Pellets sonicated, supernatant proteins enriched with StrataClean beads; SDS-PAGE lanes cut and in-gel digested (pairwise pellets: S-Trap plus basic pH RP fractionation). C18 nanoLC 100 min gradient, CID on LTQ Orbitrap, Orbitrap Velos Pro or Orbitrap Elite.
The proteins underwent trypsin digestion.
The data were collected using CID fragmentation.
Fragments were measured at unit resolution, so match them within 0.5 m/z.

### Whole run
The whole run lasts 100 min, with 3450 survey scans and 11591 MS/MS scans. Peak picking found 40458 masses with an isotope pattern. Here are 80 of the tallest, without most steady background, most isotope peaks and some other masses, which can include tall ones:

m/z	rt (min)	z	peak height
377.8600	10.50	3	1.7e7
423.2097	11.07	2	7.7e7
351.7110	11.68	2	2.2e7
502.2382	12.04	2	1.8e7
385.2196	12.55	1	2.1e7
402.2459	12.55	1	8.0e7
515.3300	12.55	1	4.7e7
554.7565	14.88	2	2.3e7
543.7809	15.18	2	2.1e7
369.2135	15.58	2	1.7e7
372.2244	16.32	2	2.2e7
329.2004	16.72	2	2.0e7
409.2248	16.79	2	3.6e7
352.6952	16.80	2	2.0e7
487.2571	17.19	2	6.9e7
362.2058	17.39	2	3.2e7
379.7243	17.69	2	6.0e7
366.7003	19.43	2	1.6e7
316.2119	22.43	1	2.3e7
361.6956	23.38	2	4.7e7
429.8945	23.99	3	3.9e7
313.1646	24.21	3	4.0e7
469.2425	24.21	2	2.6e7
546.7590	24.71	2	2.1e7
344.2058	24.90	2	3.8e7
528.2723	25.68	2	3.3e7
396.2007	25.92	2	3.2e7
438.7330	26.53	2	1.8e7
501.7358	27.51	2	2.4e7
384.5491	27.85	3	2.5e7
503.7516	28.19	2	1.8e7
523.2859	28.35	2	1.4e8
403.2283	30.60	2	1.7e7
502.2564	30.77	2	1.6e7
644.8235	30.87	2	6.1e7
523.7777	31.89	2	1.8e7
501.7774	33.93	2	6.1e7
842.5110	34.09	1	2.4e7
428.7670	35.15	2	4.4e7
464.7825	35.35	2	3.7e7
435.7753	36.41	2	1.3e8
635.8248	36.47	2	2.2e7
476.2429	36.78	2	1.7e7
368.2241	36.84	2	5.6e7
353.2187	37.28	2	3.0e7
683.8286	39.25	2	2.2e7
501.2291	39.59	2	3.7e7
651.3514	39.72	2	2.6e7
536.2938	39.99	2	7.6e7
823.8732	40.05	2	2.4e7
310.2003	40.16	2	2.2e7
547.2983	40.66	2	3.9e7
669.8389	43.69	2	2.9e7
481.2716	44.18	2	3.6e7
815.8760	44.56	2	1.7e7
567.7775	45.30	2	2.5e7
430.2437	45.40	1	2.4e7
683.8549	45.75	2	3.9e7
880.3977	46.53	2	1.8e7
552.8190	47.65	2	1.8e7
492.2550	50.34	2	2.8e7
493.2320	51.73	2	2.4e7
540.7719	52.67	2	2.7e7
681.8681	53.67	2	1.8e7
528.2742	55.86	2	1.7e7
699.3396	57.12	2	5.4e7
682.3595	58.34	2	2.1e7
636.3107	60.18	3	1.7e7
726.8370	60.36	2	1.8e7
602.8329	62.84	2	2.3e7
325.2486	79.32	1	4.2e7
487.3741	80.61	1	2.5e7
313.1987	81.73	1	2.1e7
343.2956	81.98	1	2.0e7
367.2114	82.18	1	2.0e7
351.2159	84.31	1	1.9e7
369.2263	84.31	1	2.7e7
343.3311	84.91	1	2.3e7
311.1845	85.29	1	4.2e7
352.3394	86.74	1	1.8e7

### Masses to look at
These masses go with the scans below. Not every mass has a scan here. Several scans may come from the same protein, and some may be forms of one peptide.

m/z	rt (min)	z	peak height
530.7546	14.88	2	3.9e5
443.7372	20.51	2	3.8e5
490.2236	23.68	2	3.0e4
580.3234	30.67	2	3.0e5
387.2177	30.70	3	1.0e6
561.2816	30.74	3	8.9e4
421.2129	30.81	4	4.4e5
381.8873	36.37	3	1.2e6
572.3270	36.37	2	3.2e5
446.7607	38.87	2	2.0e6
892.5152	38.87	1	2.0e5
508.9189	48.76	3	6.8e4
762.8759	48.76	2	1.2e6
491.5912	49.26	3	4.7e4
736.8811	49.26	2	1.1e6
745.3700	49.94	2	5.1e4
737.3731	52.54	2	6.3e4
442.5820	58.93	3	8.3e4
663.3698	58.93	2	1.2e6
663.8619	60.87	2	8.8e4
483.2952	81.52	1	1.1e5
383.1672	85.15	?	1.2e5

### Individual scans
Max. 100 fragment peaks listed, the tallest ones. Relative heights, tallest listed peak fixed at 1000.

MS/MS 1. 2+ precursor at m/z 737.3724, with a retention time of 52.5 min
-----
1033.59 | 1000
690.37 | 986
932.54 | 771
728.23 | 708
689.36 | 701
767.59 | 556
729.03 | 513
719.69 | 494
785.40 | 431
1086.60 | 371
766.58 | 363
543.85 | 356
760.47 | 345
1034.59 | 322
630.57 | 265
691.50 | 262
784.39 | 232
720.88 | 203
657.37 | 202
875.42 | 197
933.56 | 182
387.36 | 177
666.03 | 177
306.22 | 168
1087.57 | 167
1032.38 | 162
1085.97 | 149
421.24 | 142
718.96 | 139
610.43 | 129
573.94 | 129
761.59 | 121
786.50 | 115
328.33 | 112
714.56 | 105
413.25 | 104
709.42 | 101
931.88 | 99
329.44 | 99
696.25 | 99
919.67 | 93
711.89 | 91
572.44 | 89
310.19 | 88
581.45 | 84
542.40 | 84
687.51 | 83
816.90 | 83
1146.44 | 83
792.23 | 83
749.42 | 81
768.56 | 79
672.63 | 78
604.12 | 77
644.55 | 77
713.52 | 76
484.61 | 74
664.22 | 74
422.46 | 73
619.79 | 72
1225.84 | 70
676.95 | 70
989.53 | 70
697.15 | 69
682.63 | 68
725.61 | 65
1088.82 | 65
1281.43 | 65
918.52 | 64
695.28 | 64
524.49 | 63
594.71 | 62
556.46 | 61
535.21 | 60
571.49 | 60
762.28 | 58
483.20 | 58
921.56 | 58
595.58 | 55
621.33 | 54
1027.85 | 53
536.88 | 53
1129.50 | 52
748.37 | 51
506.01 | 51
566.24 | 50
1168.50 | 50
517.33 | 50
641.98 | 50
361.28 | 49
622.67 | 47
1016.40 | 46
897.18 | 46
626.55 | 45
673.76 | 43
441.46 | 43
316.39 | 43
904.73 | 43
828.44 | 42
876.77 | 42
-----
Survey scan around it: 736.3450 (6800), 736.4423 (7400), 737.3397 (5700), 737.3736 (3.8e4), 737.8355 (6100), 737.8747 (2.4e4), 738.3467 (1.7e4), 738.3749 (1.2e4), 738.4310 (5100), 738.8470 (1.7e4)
Proposed sequence: LTLITGN[+0.9840]APGNDMR (80%); LTLITGNAPGN[+0.9840]DMR (15%)
The fragments leave the site open.
Fragment assignments (best match): 306.22 y2 | 310.19 b3-H2O | 328.33 b3 | 413.25 a4 | 421.24 y3 | 441.46 b4 | 524.49 b5-H2O | 535.21 y4 | 542.40 b5 | 571.49 a6 | 573.94 y11 2+ | 581.45 b6-H2O | 630.57 y12 2+ | 689.36 y6 | 714.56 b7 | 728.23 p-H2O 2+ | 760.47 y7 | 761.59 y7 13C | 785.40 b8 | 786.50 b8 13C | 875.42 y8 | 921.56 b10-H2O | 932.54 y9 | 933.56 y9 13C | 1016.40 y10-NH3 | 1033.59 y10 | 1034.59 y10 13C | 1129.50 y11-NH3 | 1146.44 y11 | 1168.50 b12

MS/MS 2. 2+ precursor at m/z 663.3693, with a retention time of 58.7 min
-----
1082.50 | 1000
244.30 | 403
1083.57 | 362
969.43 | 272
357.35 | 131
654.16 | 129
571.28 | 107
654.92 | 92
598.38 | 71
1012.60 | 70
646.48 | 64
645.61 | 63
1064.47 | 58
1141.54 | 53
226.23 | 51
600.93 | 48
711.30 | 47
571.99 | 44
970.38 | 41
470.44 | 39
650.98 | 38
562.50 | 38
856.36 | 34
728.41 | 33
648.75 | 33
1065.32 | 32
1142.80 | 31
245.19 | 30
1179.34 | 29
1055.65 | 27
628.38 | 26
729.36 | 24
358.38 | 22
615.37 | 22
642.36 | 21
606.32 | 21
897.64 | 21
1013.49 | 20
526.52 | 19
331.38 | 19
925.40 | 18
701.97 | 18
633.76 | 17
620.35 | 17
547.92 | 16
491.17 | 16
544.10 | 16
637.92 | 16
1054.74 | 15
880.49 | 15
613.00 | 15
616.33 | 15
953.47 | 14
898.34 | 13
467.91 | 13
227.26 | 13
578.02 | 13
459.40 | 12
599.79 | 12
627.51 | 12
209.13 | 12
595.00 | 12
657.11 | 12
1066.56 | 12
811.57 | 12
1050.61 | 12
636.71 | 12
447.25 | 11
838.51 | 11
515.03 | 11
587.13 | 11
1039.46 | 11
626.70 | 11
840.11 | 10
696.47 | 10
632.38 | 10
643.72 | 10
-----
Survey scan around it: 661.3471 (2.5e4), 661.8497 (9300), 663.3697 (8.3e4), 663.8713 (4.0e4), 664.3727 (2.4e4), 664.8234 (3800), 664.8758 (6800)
Proposed sequence: AIEDGEIQLIPK (99%)
Fragment assignments: 226.23 y2-H2O | 244.30 y2 | 357.35 y3 | 358.38 y3 13C | 470.44 y4 | 571.28 y10 2+ | 598.38 y5 | 615.37 b6 | 654.16 p-H2O 2+ | 728.41 b7 | 856.36 b8 | 897.64 y8 | 969.43 b9 | 970.38 b9 13C | 1012.60 y9 | 1013.49 y9 13C | 1064.47 b10-H2O | 1065.32 b10-H2O 13C | 1082.50 b10 | 1083.57 b10 13C | 1141.54 y10

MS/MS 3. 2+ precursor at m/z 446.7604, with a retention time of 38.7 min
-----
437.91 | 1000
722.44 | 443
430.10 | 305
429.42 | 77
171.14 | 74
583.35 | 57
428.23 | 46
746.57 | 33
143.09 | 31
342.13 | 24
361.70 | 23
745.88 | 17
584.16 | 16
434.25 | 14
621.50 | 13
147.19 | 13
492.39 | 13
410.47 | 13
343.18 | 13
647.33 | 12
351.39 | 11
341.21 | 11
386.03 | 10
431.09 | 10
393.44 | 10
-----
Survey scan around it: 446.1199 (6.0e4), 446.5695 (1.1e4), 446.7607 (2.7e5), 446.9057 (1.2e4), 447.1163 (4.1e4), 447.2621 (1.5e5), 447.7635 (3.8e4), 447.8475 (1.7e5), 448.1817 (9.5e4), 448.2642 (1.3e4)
Proposed sequence: AVTEVFVK (99%)
Fragment assignments: 143.09 a2 | 171.14 b2 | 361.70 y6 2+ | 437.91 p-H2O 2+ | 722.44 y6 | 746.57 b7

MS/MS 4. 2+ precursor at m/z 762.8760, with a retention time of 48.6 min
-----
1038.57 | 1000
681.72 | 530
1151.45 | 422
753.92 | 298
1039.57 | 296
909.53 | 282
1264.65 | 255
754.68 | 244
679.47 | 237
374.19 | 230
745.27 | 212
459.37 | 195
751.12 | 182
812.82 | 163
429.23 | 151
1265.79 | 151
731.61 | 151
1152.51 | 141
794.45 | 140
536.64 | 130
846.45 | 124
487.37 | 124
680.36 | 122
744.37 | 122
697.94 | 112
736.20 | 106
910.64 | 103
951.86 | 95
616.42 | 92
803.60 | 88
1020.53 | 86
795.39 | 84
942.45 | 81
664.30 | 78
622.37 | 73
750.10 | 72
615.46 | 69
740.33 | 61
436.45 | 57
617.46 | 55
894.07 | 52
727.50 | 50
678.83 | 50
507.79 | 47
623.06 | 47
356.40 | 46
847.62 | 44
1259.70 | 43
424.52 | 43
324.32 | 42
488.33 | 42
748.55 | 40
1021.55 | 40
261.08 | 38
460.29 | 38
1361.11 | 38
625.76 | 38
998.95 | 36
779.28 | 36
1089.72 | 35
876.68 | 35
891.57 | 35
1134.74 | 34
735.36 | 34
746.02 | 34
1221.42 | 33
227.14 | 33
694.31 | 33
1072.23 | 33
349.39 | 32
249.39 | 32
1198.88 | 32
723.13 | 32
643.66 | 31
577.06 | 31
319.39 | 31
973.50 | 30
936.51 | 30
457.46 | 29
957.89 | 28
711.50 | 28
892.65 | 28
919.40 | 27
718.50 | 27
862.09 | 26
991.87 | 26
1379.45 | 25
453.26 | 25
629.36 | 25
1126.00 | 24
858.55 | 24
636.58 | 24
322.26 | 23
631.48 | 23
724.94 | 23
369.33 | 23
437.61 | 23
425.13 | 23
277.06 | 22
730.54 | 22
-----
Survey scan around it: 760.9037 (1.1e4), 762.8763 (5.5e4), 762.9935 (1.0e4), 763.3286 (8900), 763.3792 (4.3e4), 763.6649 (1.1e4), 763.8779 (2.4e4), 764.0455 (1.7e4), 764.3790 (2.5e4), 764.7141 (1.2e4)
Proposed sequence: YPLIEDDGSVSTTK (99%)
Fragment assignments: 349.39 y3 | 374.19 b3 | 436.45 y4 | 437.61 y4 13C | 459.37 a4 | 487.37 b4 | 488.33 b4 13C | 616.42 b5 | 622.37 y6 | 679.47 y7 | 680.36 y7 13C | 681.72 y13 2+ | 731.61 b6 | 753.92 p-H2O 2+ | 794.45 y8 | 795.39 y8 13C | 846.45 b7 | 847.62 b7 13C | 891.57 y9-H2O | 909.53 y9 | 910.64 y9 13C | 1020.53 y10-H2O | 1038.57 y10 | 1039.57 y10 13C | 1089.72 b10 | 1151.45 y11 | 1152.51 y11 13C | 1259.70 b12-H2O | 1264.65 y12 | 1265.79 y12 13C

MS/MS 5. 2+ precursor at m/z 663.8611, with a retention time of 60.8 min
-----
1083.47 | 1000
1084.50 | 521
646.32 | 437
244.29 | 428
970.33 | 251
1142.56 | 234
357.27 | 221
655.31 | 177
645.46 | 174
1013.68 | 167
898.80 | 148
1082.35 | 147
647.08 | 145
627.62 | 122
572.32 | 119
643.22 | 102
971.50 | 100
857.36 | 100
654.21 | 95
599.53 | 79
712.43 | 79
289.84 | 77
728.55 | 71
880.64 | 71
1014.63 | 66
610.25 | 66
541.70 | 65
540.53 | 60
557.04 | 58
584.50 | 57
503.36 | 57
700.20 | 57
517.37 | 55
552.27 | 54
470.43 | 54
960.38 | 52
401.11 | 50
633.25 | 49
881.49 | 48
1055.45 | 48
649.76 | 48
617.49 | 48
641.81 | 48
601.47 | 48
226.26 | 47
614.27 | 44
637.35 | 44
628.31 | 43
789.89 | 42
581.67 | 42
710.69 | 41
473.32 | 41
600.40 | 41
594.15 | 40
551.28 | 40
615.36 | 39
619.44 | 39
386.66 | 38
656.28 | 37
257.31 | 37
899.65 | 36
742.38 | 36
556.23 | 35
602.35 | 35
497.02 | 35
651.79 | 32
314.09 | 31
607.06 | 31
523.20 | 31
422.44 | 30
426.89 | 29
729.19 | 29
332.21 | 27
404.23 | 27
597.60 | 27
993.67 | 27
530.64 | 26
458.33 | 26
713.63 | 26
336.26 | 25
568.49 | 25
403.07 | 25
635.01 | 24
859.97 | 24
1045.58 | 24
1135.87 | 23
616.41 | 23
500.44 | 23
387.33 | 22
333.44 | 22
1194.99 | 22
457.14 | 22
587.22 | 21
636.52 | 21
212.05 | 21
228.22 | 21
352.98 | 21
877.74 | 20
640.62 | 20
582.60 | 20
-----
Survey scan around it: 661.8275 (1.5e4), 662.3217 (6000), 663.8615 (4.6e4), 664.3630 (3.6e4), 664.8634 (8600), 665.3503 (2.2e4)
Compared with scan 2, this peptide measures about 0.98 Da heavier. The peaks in common include that scan's y2, y3 and y4.
Proposed sequence: AIEDGEIQ[+0.9840]LIPK (99%)
Fragment assignments: 244.29 y2 | 314.09 b3 | 357.27 y3 | 458.33 a5 | 470.43 y4 | 599.53 y5 | 600.40 y5 13C | 712.43 y6 | 857.36 b8 | 898.80 y8 | 899.65 y8 13C | 970.33 b9 | 971.50 b9 13C | 1013.68 y9 | 1014.63 y9 13C | 1083.47 b10 | 1084.50 b10 13C | 1142.56 y10

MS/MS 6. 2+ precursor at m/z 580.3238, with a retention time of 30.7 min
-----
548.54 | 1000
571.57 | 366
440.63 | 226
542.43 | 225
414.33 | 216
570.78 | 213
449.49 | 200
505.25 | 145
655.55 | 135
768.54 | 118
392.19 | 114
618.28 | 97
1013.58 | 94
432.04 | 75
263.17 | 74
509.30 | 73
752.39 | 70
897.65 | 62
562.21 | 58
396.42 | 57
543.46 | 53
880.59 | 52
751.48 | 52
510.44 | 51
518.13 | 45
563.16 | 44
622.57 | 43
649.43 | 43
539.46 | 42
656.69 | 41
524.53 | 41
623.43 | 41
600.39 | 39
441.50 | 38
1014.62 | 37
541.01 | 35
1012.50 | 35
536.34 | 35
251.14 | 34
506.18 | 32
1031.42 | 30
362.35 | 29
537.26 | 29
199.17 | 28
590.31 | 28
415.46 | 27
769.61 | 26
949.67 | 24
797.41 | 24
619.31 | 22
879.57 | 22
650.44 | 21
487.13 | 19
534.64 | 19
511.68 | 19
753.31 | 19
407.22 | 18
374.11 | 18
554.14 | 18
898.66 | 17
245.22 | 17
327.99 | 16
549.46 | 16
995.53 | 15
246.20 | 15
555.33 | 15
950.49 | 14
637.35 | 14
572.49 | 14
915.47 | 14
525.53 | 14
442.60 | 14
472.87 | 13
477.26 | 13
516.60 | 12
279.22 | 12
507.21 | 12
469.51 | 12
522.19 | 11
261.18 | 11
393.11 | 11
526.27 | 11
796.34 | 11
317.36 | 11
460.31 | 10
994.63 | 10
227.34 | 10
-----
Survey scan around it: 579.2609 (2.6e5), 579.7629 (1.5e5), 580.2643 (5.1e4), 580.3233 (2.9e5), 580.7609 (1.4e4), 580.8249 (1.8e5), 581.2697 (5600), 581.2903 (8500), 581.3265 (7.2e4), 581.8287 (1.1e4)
Proposed sequence: M[+15.9949]DELIKPAVK (99%)
Fragment assignments: 263.17 b2 | 392.19 b3 | 393.11 b3 13C | 396.42 y4-H2O | 414.33 y4 | 415.46 y4 13C | 440.63 y8-H2O 2+ | 449.49 y8 2+ | 505.25 b4 | 506.18 b4 13C | 542.43 y5 | 543.46 y5 13C | 571.57 p-H2O 2+ | 590.31 a5 | 600.39 b5-H2O | 618.28 b5 | 619.31 b5 13C | 655.55 y6 | 656.69 y6 13C | 751.48 y7-NH3 | 768.54 y7 | 769.61 y7 13C | 879.57 y8-H2O | 880.59 y8-NH3 | 897.65 y8 | 898.66 y8 13C | 1013.58 b9 | 1014.62 b9 13C

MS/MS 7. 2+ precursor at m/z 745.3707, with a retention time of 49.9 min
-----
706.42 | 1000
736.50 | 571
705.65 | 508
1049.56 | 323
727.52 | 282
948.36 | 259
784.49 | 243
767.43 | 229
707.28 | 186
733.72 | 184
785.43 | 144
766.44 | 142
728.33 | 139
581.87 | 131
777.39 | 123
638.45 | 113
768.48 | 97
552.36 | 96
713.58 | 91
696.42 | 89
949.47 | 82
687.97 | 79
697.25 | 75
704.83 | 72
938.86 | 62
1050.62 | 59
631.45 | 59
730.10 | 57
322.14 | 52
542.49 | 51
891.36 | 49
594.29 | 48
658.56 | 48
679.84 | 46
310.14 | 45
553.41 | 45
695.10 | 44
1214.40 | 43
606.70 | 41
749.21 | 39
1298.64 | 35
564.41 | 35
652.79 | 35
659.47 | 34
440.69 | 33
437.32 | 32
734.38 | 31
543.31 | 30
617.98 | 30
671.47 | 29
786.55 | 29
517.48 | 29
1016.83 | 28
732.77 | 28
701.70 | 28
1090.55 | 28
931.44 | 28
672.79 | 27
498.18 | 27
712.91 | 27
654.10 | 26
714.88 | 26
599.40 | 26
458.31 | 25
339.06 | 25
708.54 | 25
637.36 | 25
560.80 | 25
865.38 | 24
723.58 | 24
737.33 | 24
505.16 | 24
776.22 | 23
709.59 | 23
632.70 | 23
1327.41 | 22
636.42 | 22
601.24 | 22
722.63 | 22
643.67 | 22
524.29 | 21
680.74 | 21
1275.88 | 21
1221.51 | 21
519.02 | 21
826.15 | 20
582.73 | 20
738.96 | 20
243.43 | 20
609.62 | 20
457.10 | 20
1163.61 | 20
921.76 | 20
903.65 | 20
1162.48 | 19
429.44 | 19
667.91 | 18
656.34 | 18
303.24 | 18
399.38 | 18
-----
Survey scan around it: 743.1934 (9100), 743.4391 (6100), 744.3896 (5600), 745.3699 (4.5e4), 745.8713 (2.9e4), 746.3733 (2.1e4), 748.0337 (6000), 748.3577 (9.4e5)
Proposed sequence: LTLITGNAPGN[+0.9840]DM[+15.9949]R (95%)
Fragment assignments: 437.32 y3 | 542.49 b5 | 552.36 y4 | 553.41 y4 13C | 581.87 y11 2+ | 599.40 b6 | 638.45 y12 2+ | 696.42 b7-NH3 | 706.42 y6 | 707.28 y6 13C | 713.58 b7 | 736.50 p-H2O 2+ | 766.44 b8-H2O | 777.39 y7 | 784.49 b8 | 785.43 b8 13C | 931.44 y9-NH3 | 948.36 y9 | 949.47 y9 13C | 1049.56 y10 | 1050.62 y10 13C | 1298.64 b13-NH3

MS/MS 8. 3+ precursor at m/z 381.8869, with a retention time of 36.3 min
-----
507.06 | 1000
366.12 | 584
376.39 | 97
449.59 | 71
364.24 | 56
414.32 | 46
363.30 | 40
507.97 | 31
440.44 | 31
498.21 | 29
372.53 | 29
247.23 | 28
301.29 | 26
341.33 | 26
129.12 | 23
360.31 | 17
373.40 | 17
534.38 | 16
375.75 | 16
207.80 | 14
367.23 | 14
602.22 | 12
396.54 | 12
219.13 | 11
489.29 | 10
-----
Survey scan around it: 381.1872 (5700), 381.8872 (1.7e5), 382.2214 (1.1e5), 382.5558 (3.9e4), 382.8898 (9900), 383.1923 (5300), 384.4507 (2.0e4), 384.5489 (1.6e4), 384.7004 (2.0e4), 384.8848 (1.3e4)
Proposed sequence: MDELIKPAVK (99%)
Fragment assignments: 129.12 y1-H2O | 247.23 b2 | 366.12 b6 2+ | 440.44 y8-H2O 2+ | 507.06 y9 2+

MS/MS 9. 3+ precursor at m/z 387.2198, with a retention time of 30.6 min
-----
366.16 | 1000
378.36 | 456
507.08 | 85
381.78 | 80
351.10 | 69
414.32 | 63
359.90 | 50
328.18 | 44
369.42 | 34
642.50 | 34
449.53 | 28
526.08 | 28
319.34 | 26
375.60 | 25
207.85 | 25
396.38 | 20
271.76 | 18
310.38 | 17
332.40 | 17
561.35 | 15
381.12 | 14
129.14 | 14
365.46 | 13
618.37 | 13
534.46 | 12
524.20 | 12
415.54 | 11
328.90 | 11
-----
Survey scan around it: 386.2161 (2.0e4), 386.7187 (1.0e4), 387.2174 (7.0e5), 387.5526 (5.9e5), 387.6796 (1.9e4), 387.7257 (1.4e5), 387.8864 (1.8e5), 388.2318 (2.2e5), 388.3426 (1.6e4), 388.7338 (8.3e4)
Proposed sequence: M[+15.9949]DELIKPAVK (90%)
Fragment assignments: 207.85 y4 2+ | 328.18 y6 2+ | 396.38 y4-H2O | 414.32 y4 | 449.53 y8 2+ | 507.08 y9 2+ or b9 2+

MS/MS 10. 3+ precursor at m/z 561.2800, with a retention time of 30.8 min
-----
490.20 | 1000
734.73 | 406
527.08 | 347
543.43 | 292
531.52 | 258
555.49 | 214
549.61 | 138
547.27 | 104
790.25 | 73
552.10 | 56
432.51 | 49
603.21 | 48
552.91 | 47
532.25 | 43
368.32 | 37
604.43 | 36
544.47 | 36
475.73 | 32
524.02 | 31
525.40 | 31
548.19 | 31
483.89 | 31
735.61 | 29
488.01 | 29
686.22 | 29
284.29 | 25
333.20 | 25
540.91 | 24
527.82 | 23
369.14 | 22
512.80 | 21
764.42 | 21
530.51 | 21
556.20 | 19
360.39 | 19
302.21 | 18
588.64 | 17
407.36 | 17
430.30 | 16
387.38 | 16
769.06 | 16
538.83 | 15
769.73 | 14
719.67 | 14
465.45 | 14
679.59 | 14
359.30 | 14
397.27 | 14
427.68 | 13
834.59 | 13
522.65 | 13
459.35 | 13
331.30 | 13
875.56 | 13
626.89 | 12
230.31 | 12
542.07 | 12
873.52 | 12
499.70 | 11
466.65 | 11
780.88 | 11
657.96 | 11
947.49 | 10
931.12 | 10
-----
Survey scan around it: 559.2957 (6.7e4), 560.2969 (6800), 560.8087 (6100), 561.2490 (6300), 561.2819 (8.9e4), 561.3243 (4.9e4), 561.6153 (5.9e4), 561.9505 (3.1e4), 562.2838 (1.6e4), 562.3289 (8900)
Proposed sequence: ITPGHDPNDFEVGKR (99%)
Fragment assignments: 368.32 y6 2+ | 490.20 y13 3+ | 531.52 y9 2+ | 555.49 p-H2O 3+ | 734.73 y13 2+

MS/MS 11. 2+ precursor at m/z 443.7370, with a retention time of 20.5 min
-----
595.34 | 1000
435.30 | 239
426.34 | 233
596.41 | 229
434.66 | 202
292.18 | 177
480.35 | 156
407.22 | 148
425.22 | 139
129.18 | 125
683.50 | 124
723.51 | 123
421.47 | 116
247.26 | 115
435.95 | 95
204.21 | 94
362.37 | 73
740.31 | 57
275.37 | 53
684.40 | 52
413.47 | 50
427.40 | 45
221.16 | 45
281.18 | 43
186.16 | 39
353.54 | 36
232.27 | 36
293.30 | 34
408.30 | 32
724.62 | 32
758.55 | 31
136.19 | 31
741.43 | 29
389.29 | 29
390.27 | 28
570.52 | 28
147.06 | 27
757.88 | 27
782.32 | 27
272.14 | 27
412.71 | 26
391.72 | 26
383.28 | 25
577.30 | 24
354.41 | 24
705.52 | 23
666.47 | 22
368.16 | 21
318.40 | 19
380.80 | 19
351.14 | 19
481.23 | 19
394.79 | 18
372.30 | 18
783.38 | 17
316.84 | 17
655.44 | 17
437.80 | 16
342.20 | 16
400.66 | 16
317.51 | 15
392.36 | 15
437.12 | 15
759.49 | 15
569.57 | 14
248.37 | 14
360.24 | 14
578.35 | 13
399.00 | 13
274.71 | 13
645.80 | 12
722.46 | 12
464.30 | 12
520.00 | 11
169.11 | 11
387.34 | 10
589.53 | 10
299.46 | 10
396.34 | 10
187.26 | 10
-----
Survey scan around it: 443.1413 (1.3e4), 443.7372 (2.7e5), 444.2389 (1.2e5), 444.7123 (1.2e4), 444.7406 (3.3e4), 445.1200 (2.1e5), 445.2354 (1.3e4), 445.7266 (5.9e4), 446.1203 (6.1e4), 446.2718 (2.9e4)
Proposed sequence: YKDYIGK (95%)
Fragment assignments: 129.18 y1-H2O | 147.06 y1 | 186.16 y2-H2O | 204.21 y2 | 292.18 b2 | 389.29 b3-H2O | 407.22 b3 | 408.30 b3 13C | 434.66 p-H2O 2+ | 480.35 y4 | 481.23 y4 13C | 577.30 y5-H2O | 595.34 y5 | 596.41 y5 13C | 683.50 b5 | 684.40 b5 13C | 705.52 y6-H2O | 723.51 y6 | 724.62 y6 13C | 740.31 b6 | 741.43 b6 13C

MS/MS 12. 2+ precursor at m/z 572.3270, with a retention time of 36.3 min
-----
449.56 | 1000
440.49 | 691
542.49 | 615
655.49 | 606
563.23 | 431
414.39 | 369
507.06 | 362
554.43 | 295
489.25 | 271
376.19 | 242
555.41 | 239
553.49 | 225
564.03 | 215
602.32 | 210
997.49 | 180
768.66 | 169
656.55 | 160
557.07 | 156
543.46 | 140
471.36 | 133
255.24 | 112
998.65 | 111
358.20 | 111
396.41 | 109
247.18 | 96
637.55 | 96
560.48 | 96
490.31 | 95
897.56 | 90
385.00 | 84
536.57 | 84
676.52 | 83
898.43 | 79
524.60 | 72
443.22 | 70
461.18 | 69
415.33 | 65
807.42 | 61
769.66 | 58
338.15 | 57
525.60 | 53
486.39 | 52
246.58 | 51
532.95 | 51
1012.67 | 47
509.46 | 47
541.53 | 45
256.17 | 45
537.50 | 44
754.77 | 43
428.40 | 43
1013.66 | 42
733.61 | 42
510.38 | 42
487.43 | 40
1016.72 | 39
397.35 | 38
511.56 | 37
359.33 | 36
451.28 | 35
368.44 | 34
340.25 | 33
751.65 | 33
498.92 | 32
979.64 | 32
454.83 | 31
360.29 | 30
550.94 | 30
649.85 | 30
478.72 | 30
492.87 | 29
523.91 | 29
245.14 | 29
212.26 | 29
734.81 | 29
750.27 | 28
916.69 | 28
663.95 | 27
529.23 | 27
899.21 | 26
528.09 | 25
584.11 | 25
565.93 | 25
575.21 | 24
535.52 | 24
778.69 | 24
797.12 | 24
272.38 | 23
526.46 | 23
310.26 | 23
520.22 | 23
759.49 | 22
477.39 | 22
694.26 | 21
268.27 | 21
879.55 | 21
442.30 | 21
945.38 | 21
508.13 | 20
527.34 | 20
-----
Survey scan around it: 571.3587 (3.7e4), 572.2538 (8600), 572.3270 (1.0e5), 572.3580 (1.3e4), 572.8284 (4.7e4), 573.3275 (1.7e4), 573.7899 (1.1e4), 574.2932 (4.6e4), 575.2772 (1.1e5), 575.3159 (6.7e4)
Against scan 6, the neutral mass is about 15.99 Da lighter. The peaks in common include scan 6's y4, y5, y6, y7, y8 and y8 2+. Shifted by that mass: scan 6's b2 to 247.18, b3 to 376.19, b4 to 489.25, b5 to 602.32, b9 to 997.49.
Proposed sequence: MDELIKPAVK (99%)
Fragment assignments: 247.18 b2 | 358.20 b3-H2O | 359.33 b3-H2O 13C | 376.19 b3 | 385.00 y7 2+ | 396.41 y4-H2O | 414.39 y4 | 415.33 y4 13C | 440.49 y8-H2O 2+ | 449.56 y8 2+ | 471.36 b4-H2O | 489.25 b4 | 490.31 b4 13C | 507.06 y9 2+ | 542.49 y5 | 543.46 y5 13C | 563.23 p-H2O 2+ | 602.32 b5 | 637.55 y6-H2O | 655.49 y6 | 656.55 y6 13C | 768.66 y7 | 769.66 y7 13C | 897.56 y8 | 979.64 b9-H2O | 997.49 b9 | 998.65 b9 13C | 1012.67 y9

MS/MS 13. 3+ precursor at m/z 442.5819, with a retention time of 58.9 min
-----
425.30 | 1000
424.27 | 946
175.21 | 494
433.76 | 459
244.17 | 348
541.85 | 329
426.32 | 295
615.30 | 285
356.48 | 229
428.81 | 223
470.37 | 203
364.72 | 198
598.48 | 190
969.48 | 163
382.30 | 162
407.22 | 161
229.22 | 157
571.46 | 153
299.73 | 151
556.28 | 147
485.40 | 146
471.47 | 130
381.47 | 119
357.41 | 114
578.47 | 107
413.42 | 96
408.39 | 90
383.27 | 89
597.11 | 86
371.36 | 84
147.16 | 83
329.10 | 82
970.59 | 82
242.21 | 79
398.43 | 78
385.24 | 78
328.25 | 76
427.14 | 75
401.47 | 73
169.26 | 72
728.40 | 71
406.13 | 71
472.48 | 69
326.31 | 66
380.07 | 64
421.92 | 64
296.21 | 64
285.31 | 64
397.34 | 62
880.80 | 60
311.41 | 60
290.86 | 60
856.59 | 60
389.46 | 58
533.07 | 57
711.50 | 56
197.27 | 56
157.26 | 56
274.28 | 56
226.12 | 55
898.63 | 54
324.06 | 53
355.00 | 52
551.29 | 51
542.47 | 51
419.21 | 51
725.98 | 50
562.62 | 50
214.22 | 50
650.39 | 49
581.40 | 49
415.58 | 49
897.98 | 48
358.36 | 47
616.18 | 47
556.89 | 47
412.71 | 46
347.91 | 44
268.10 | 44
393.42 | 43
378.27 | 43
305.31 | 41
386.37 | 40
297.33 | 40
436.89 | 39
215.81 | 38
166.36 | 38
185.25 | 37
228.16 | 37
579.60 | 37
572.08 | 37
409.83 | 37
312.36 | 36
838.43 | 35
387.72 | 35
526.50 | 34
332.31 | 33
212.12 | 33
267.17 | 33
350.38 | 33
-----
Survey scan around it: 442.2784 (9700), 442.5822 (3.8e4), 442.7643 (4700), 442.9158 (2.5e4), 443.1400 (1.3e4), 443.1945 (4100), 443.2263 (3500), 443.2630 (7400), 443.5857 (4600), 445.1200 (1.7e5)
Same neutral mass as scan 2, in a different charge state and at about the same time. Recurring here: that scan's b6, b7, b9, y2, y4, y5 and y10 2+.
Proposed sequence: AIEDGEIQLIPK (99%)
Fragment assignments: 147.16 y1 | 185.25 b2 | 244.17 y2 | 296.21 b3-H2O | 356.48 y6 2+ | 364.72 b7 2+ | 428.81 b8 2+ | 470.37 y4 | 485.40 b9 2+ | 541.85 b10 2+ | 571.46 y10 2+ | 598.48 y5 | 615.30 b6 | 616.18 b6 13C | 711.50 y6 | 728.40 b7 | 969.48 b9 | 970.59 b9 13C

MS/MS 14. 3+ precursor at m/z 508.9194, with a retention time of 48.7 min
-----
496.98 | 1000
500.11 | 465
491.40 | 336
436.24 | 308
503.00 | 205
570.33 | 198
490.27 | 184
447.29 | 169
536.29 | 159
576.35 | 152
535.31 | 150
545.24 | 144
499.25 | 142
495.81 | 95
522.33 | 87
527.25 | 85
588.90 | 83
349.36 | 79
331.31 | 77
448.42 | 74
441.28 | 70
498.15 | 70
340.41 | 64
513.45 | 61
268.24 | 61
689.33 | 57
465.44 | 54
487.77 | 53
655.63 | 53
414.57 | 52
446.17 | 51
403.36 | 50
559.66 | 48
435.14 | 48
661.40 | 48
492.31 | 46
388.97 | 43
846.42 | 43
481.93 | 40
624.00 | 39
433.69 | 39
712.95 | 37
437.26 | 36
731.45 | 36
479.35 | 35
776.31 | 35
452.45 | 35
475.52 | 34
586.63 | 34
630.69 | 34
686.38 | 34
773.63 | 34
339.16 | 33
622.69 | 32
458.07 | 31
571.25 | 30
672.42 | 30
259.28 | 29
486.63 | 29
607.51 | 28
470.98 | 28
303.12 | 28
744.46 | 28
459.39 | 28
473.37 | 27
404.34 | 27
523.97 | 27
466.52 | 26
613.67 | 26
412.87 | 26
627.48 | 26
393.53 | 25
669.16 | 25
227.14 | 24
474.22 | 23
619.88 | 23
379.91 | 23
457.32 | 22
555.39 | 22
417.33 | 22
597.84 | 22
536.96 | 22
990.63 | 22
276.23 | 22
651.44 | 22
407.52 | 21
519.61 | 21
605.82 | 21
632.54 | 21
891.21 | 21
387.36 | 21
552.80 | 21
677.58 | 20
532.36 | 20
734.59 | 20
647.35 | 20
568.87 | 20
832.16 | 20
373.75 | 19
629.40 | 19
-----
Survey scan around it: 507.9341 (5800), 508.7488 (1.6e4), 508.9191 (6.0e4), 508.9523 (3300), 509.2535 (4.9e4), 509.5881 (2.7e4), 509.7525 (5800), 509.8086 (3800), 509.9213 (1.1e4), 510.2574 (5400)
The same neutral mass as scan 4, at another charge and at about the same time. Recurring here: that scan's b6, b7 and y4.
Proposed sequence: YPLIEDDGSVSTTK (99%)
Fragment assignments: 436.24 y4 | 437.26 y4 13C | 495.81 b9 2+ | 503.00 p-H2O 3+ | 535.31 y5 | 536.29 b10-H2O 2+ | 545.24 b10 2+ | 576.35 y11 2+ | 588.90 b11 2+ | 731.45 b6 | 846.42 b7

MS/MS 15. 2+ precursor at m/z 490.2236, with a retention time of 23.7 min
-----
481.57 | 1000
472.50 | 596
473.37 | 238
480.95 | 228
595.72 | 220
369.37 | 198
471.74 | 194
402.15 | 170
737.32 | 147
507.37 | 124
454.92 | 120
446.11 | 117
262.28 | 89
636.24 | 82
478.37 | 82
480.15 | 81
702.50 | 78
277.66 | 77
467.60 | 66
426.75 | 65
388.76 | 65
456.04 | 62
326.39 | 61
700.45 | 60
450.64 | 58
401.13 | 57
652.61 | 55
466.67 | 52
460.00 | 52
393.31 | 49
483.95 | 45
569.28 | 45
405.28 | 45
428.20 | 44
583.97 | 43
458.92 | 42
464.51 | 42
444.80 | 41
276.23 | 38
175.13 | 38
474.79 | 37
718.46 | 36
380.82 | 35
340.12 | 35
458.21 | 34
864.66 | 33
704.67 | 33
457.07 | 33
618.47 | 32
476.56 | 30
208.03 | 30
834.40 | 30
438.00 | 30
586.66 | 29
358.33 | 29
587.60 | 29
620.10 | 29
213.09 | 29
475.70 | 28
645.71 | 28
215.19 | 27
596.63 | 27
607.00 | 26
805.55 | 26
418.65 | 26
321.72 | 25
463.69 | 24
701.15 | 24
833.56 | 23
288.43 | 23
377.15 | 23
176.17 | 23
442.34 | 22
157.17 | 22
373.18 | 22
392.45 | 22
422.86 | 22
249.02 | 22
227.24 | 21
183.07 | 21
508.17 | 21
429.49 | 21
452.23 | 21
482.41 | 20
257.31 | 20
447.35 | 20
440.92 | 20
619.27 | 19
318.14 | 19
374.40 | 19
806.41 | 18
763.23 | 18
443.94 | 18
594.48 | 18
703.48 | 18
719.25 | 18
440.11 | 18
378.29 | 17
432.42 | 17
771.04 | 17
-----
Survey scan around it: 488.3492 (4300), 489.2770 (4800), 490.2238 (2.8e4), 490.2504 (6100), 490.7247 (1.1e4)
Proposed sequence: EITENMDK (85%)
Fragment assignments: 262.28 y2 | 369.37 y6 2+ | 393.31 y3 | 473.37 b4 | 481.57 p-H2O 2+ | 507.37 y4 | 636.24 y5 | 700.45 b6-H2O | 718.46 b6 | 737.32 y6

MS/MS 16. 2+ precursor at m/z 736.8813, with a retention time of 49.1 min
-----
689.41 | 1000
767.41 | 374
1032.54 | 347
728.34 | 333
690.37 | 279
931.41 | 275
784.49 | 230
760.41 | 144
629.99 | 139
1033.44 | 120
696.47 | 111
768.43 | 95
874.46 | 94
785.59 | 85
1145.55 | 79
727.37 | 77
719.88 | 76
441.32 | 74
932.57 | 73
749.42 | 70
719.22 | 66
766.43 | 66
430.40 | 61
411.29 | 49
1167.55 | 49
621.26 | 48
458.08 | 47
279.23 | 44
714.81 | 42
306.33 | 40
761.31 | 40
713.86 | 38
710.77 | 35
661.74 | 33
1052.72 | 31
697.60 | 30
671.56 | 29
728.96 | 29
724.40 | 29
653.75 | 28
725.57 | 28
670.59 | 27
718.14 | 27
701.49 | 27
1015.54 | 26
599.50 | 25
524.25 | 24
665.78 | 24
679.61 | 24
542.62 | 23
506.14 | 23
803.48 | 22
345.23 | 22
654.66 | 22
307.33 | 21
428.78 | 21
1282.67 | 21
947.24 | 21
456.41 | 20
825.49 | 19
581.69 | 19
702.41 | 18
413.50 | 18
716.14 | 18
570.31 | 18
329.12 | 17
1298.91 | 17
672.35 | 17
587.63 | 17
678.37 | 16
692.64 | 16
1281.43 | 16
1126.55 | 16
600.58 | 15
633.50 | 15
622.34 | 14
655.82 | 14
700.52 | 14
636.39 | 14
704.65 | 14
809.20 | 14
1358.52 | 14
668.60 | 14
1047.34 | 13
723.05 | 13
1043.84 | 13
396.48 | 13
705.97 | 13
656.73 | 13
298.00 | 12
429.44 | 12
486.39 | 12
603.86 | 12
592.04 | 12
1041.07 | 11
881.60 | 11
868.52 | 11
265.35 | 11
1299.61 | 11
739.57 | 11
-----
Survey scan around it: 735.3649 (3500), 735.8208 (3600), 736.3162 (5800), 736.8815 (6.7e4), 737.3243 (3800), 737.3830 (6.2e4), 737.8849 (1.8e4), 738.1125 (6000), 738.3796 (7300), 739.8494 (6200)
Compared with scan 7, the neutral mass is about 16.98 Da lighter. Shared peaks include that scan's b6 and b8. Shifted by that mass, divided by the ion's charge: that scan's y6 to 689.41, y7 to 760.41, y9 to 931.41, y10 to 1032.54, y12 2+ to 629.99.
Proposed sequence: LTLITGNAPGNDMR (99%)
Fragment assignments: 306.33 y2 | 441.32 b4 | 599.50 b6 | 629.99 y12 2+ | 689.41 y6 | 690.37 y6 13C | 696.47 b7-NH3 | 697.60 b7-NH3 13C | 728.34 p-H2O 2+ | 760.41 y7 | 761.31 y7 13C | 766.43 b8-H2O | 767.41 b8-NH3 | 768.43 b8-NH3 13C | 784.49 b8 | 785.59 b8 13C | 874.46 y8 | 931.41 y9 | 932.57 y9 13C | 1015.54 y10-NH3 | 1032.54 y10 | 1033.44 y10 13C | 1052.72 b11 | 1145.55 y11 | 1167.55 b12

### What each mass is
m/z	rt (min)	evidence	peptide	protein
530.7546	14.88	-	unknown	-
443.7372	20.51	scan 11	YKDYIGK	valS
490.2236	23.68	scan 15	EITENMDK	valS
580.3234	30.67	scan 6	M[+15.9949]DELIKPAVK	valS
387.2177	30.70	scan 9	M[+15.9949]DELIKPAVK	valS
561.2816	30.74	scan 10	ITPGHDPNDFEVGKR	valS
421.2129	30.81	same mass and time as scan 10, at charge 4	ITPGHDPNDFEVGKR	valS
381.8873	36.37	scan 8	MDELIKPAVK	valS
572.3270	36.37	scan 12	MDELIKPAVK	valS
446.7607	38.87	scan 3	AVTEVFVK	valS
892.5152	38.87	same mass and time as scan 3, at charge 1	AVTEVFVK	valS
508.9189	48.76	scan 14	YPLIEDDGSVSTTK	valS
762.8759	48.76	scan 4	YPLIEDDGSVSTTK	valS
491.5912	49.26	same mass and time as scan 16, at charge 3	LTLITGNAPGNDMR	valS
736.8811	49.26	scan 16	LTLITGNAPGNDMR	valS
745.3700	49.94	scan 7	LTLITGNAPGN[+0.9840]DM[+15.9949]R	valS
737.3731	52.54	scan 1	LTLITGN[+0.9840]APGNDMR (site uncertain)	valS
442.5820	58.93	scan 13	AIEDGEIQLIPK	valS
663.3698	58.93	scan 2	AIEDGEIQLIPK	valS
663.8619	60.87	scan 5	AIEDGEIQ[+0.9840]LIPK	valS
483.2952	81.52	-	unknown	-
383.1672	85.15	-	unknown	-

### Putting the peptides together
- Scans 1, 2, 3, 4, 5, 6, 7, 8, 9, 10, 11, 12, 13, 14, 15 and 16: 8 peptides of Valine--tRNA ligase (valS, A0A1M5ZU27, Butyrivibrio fibrisolvens). These scans cover residues 155-162, 205-218, 245-251, 281-295, 371-392, 556-569 and 629-636 of its 890 residues.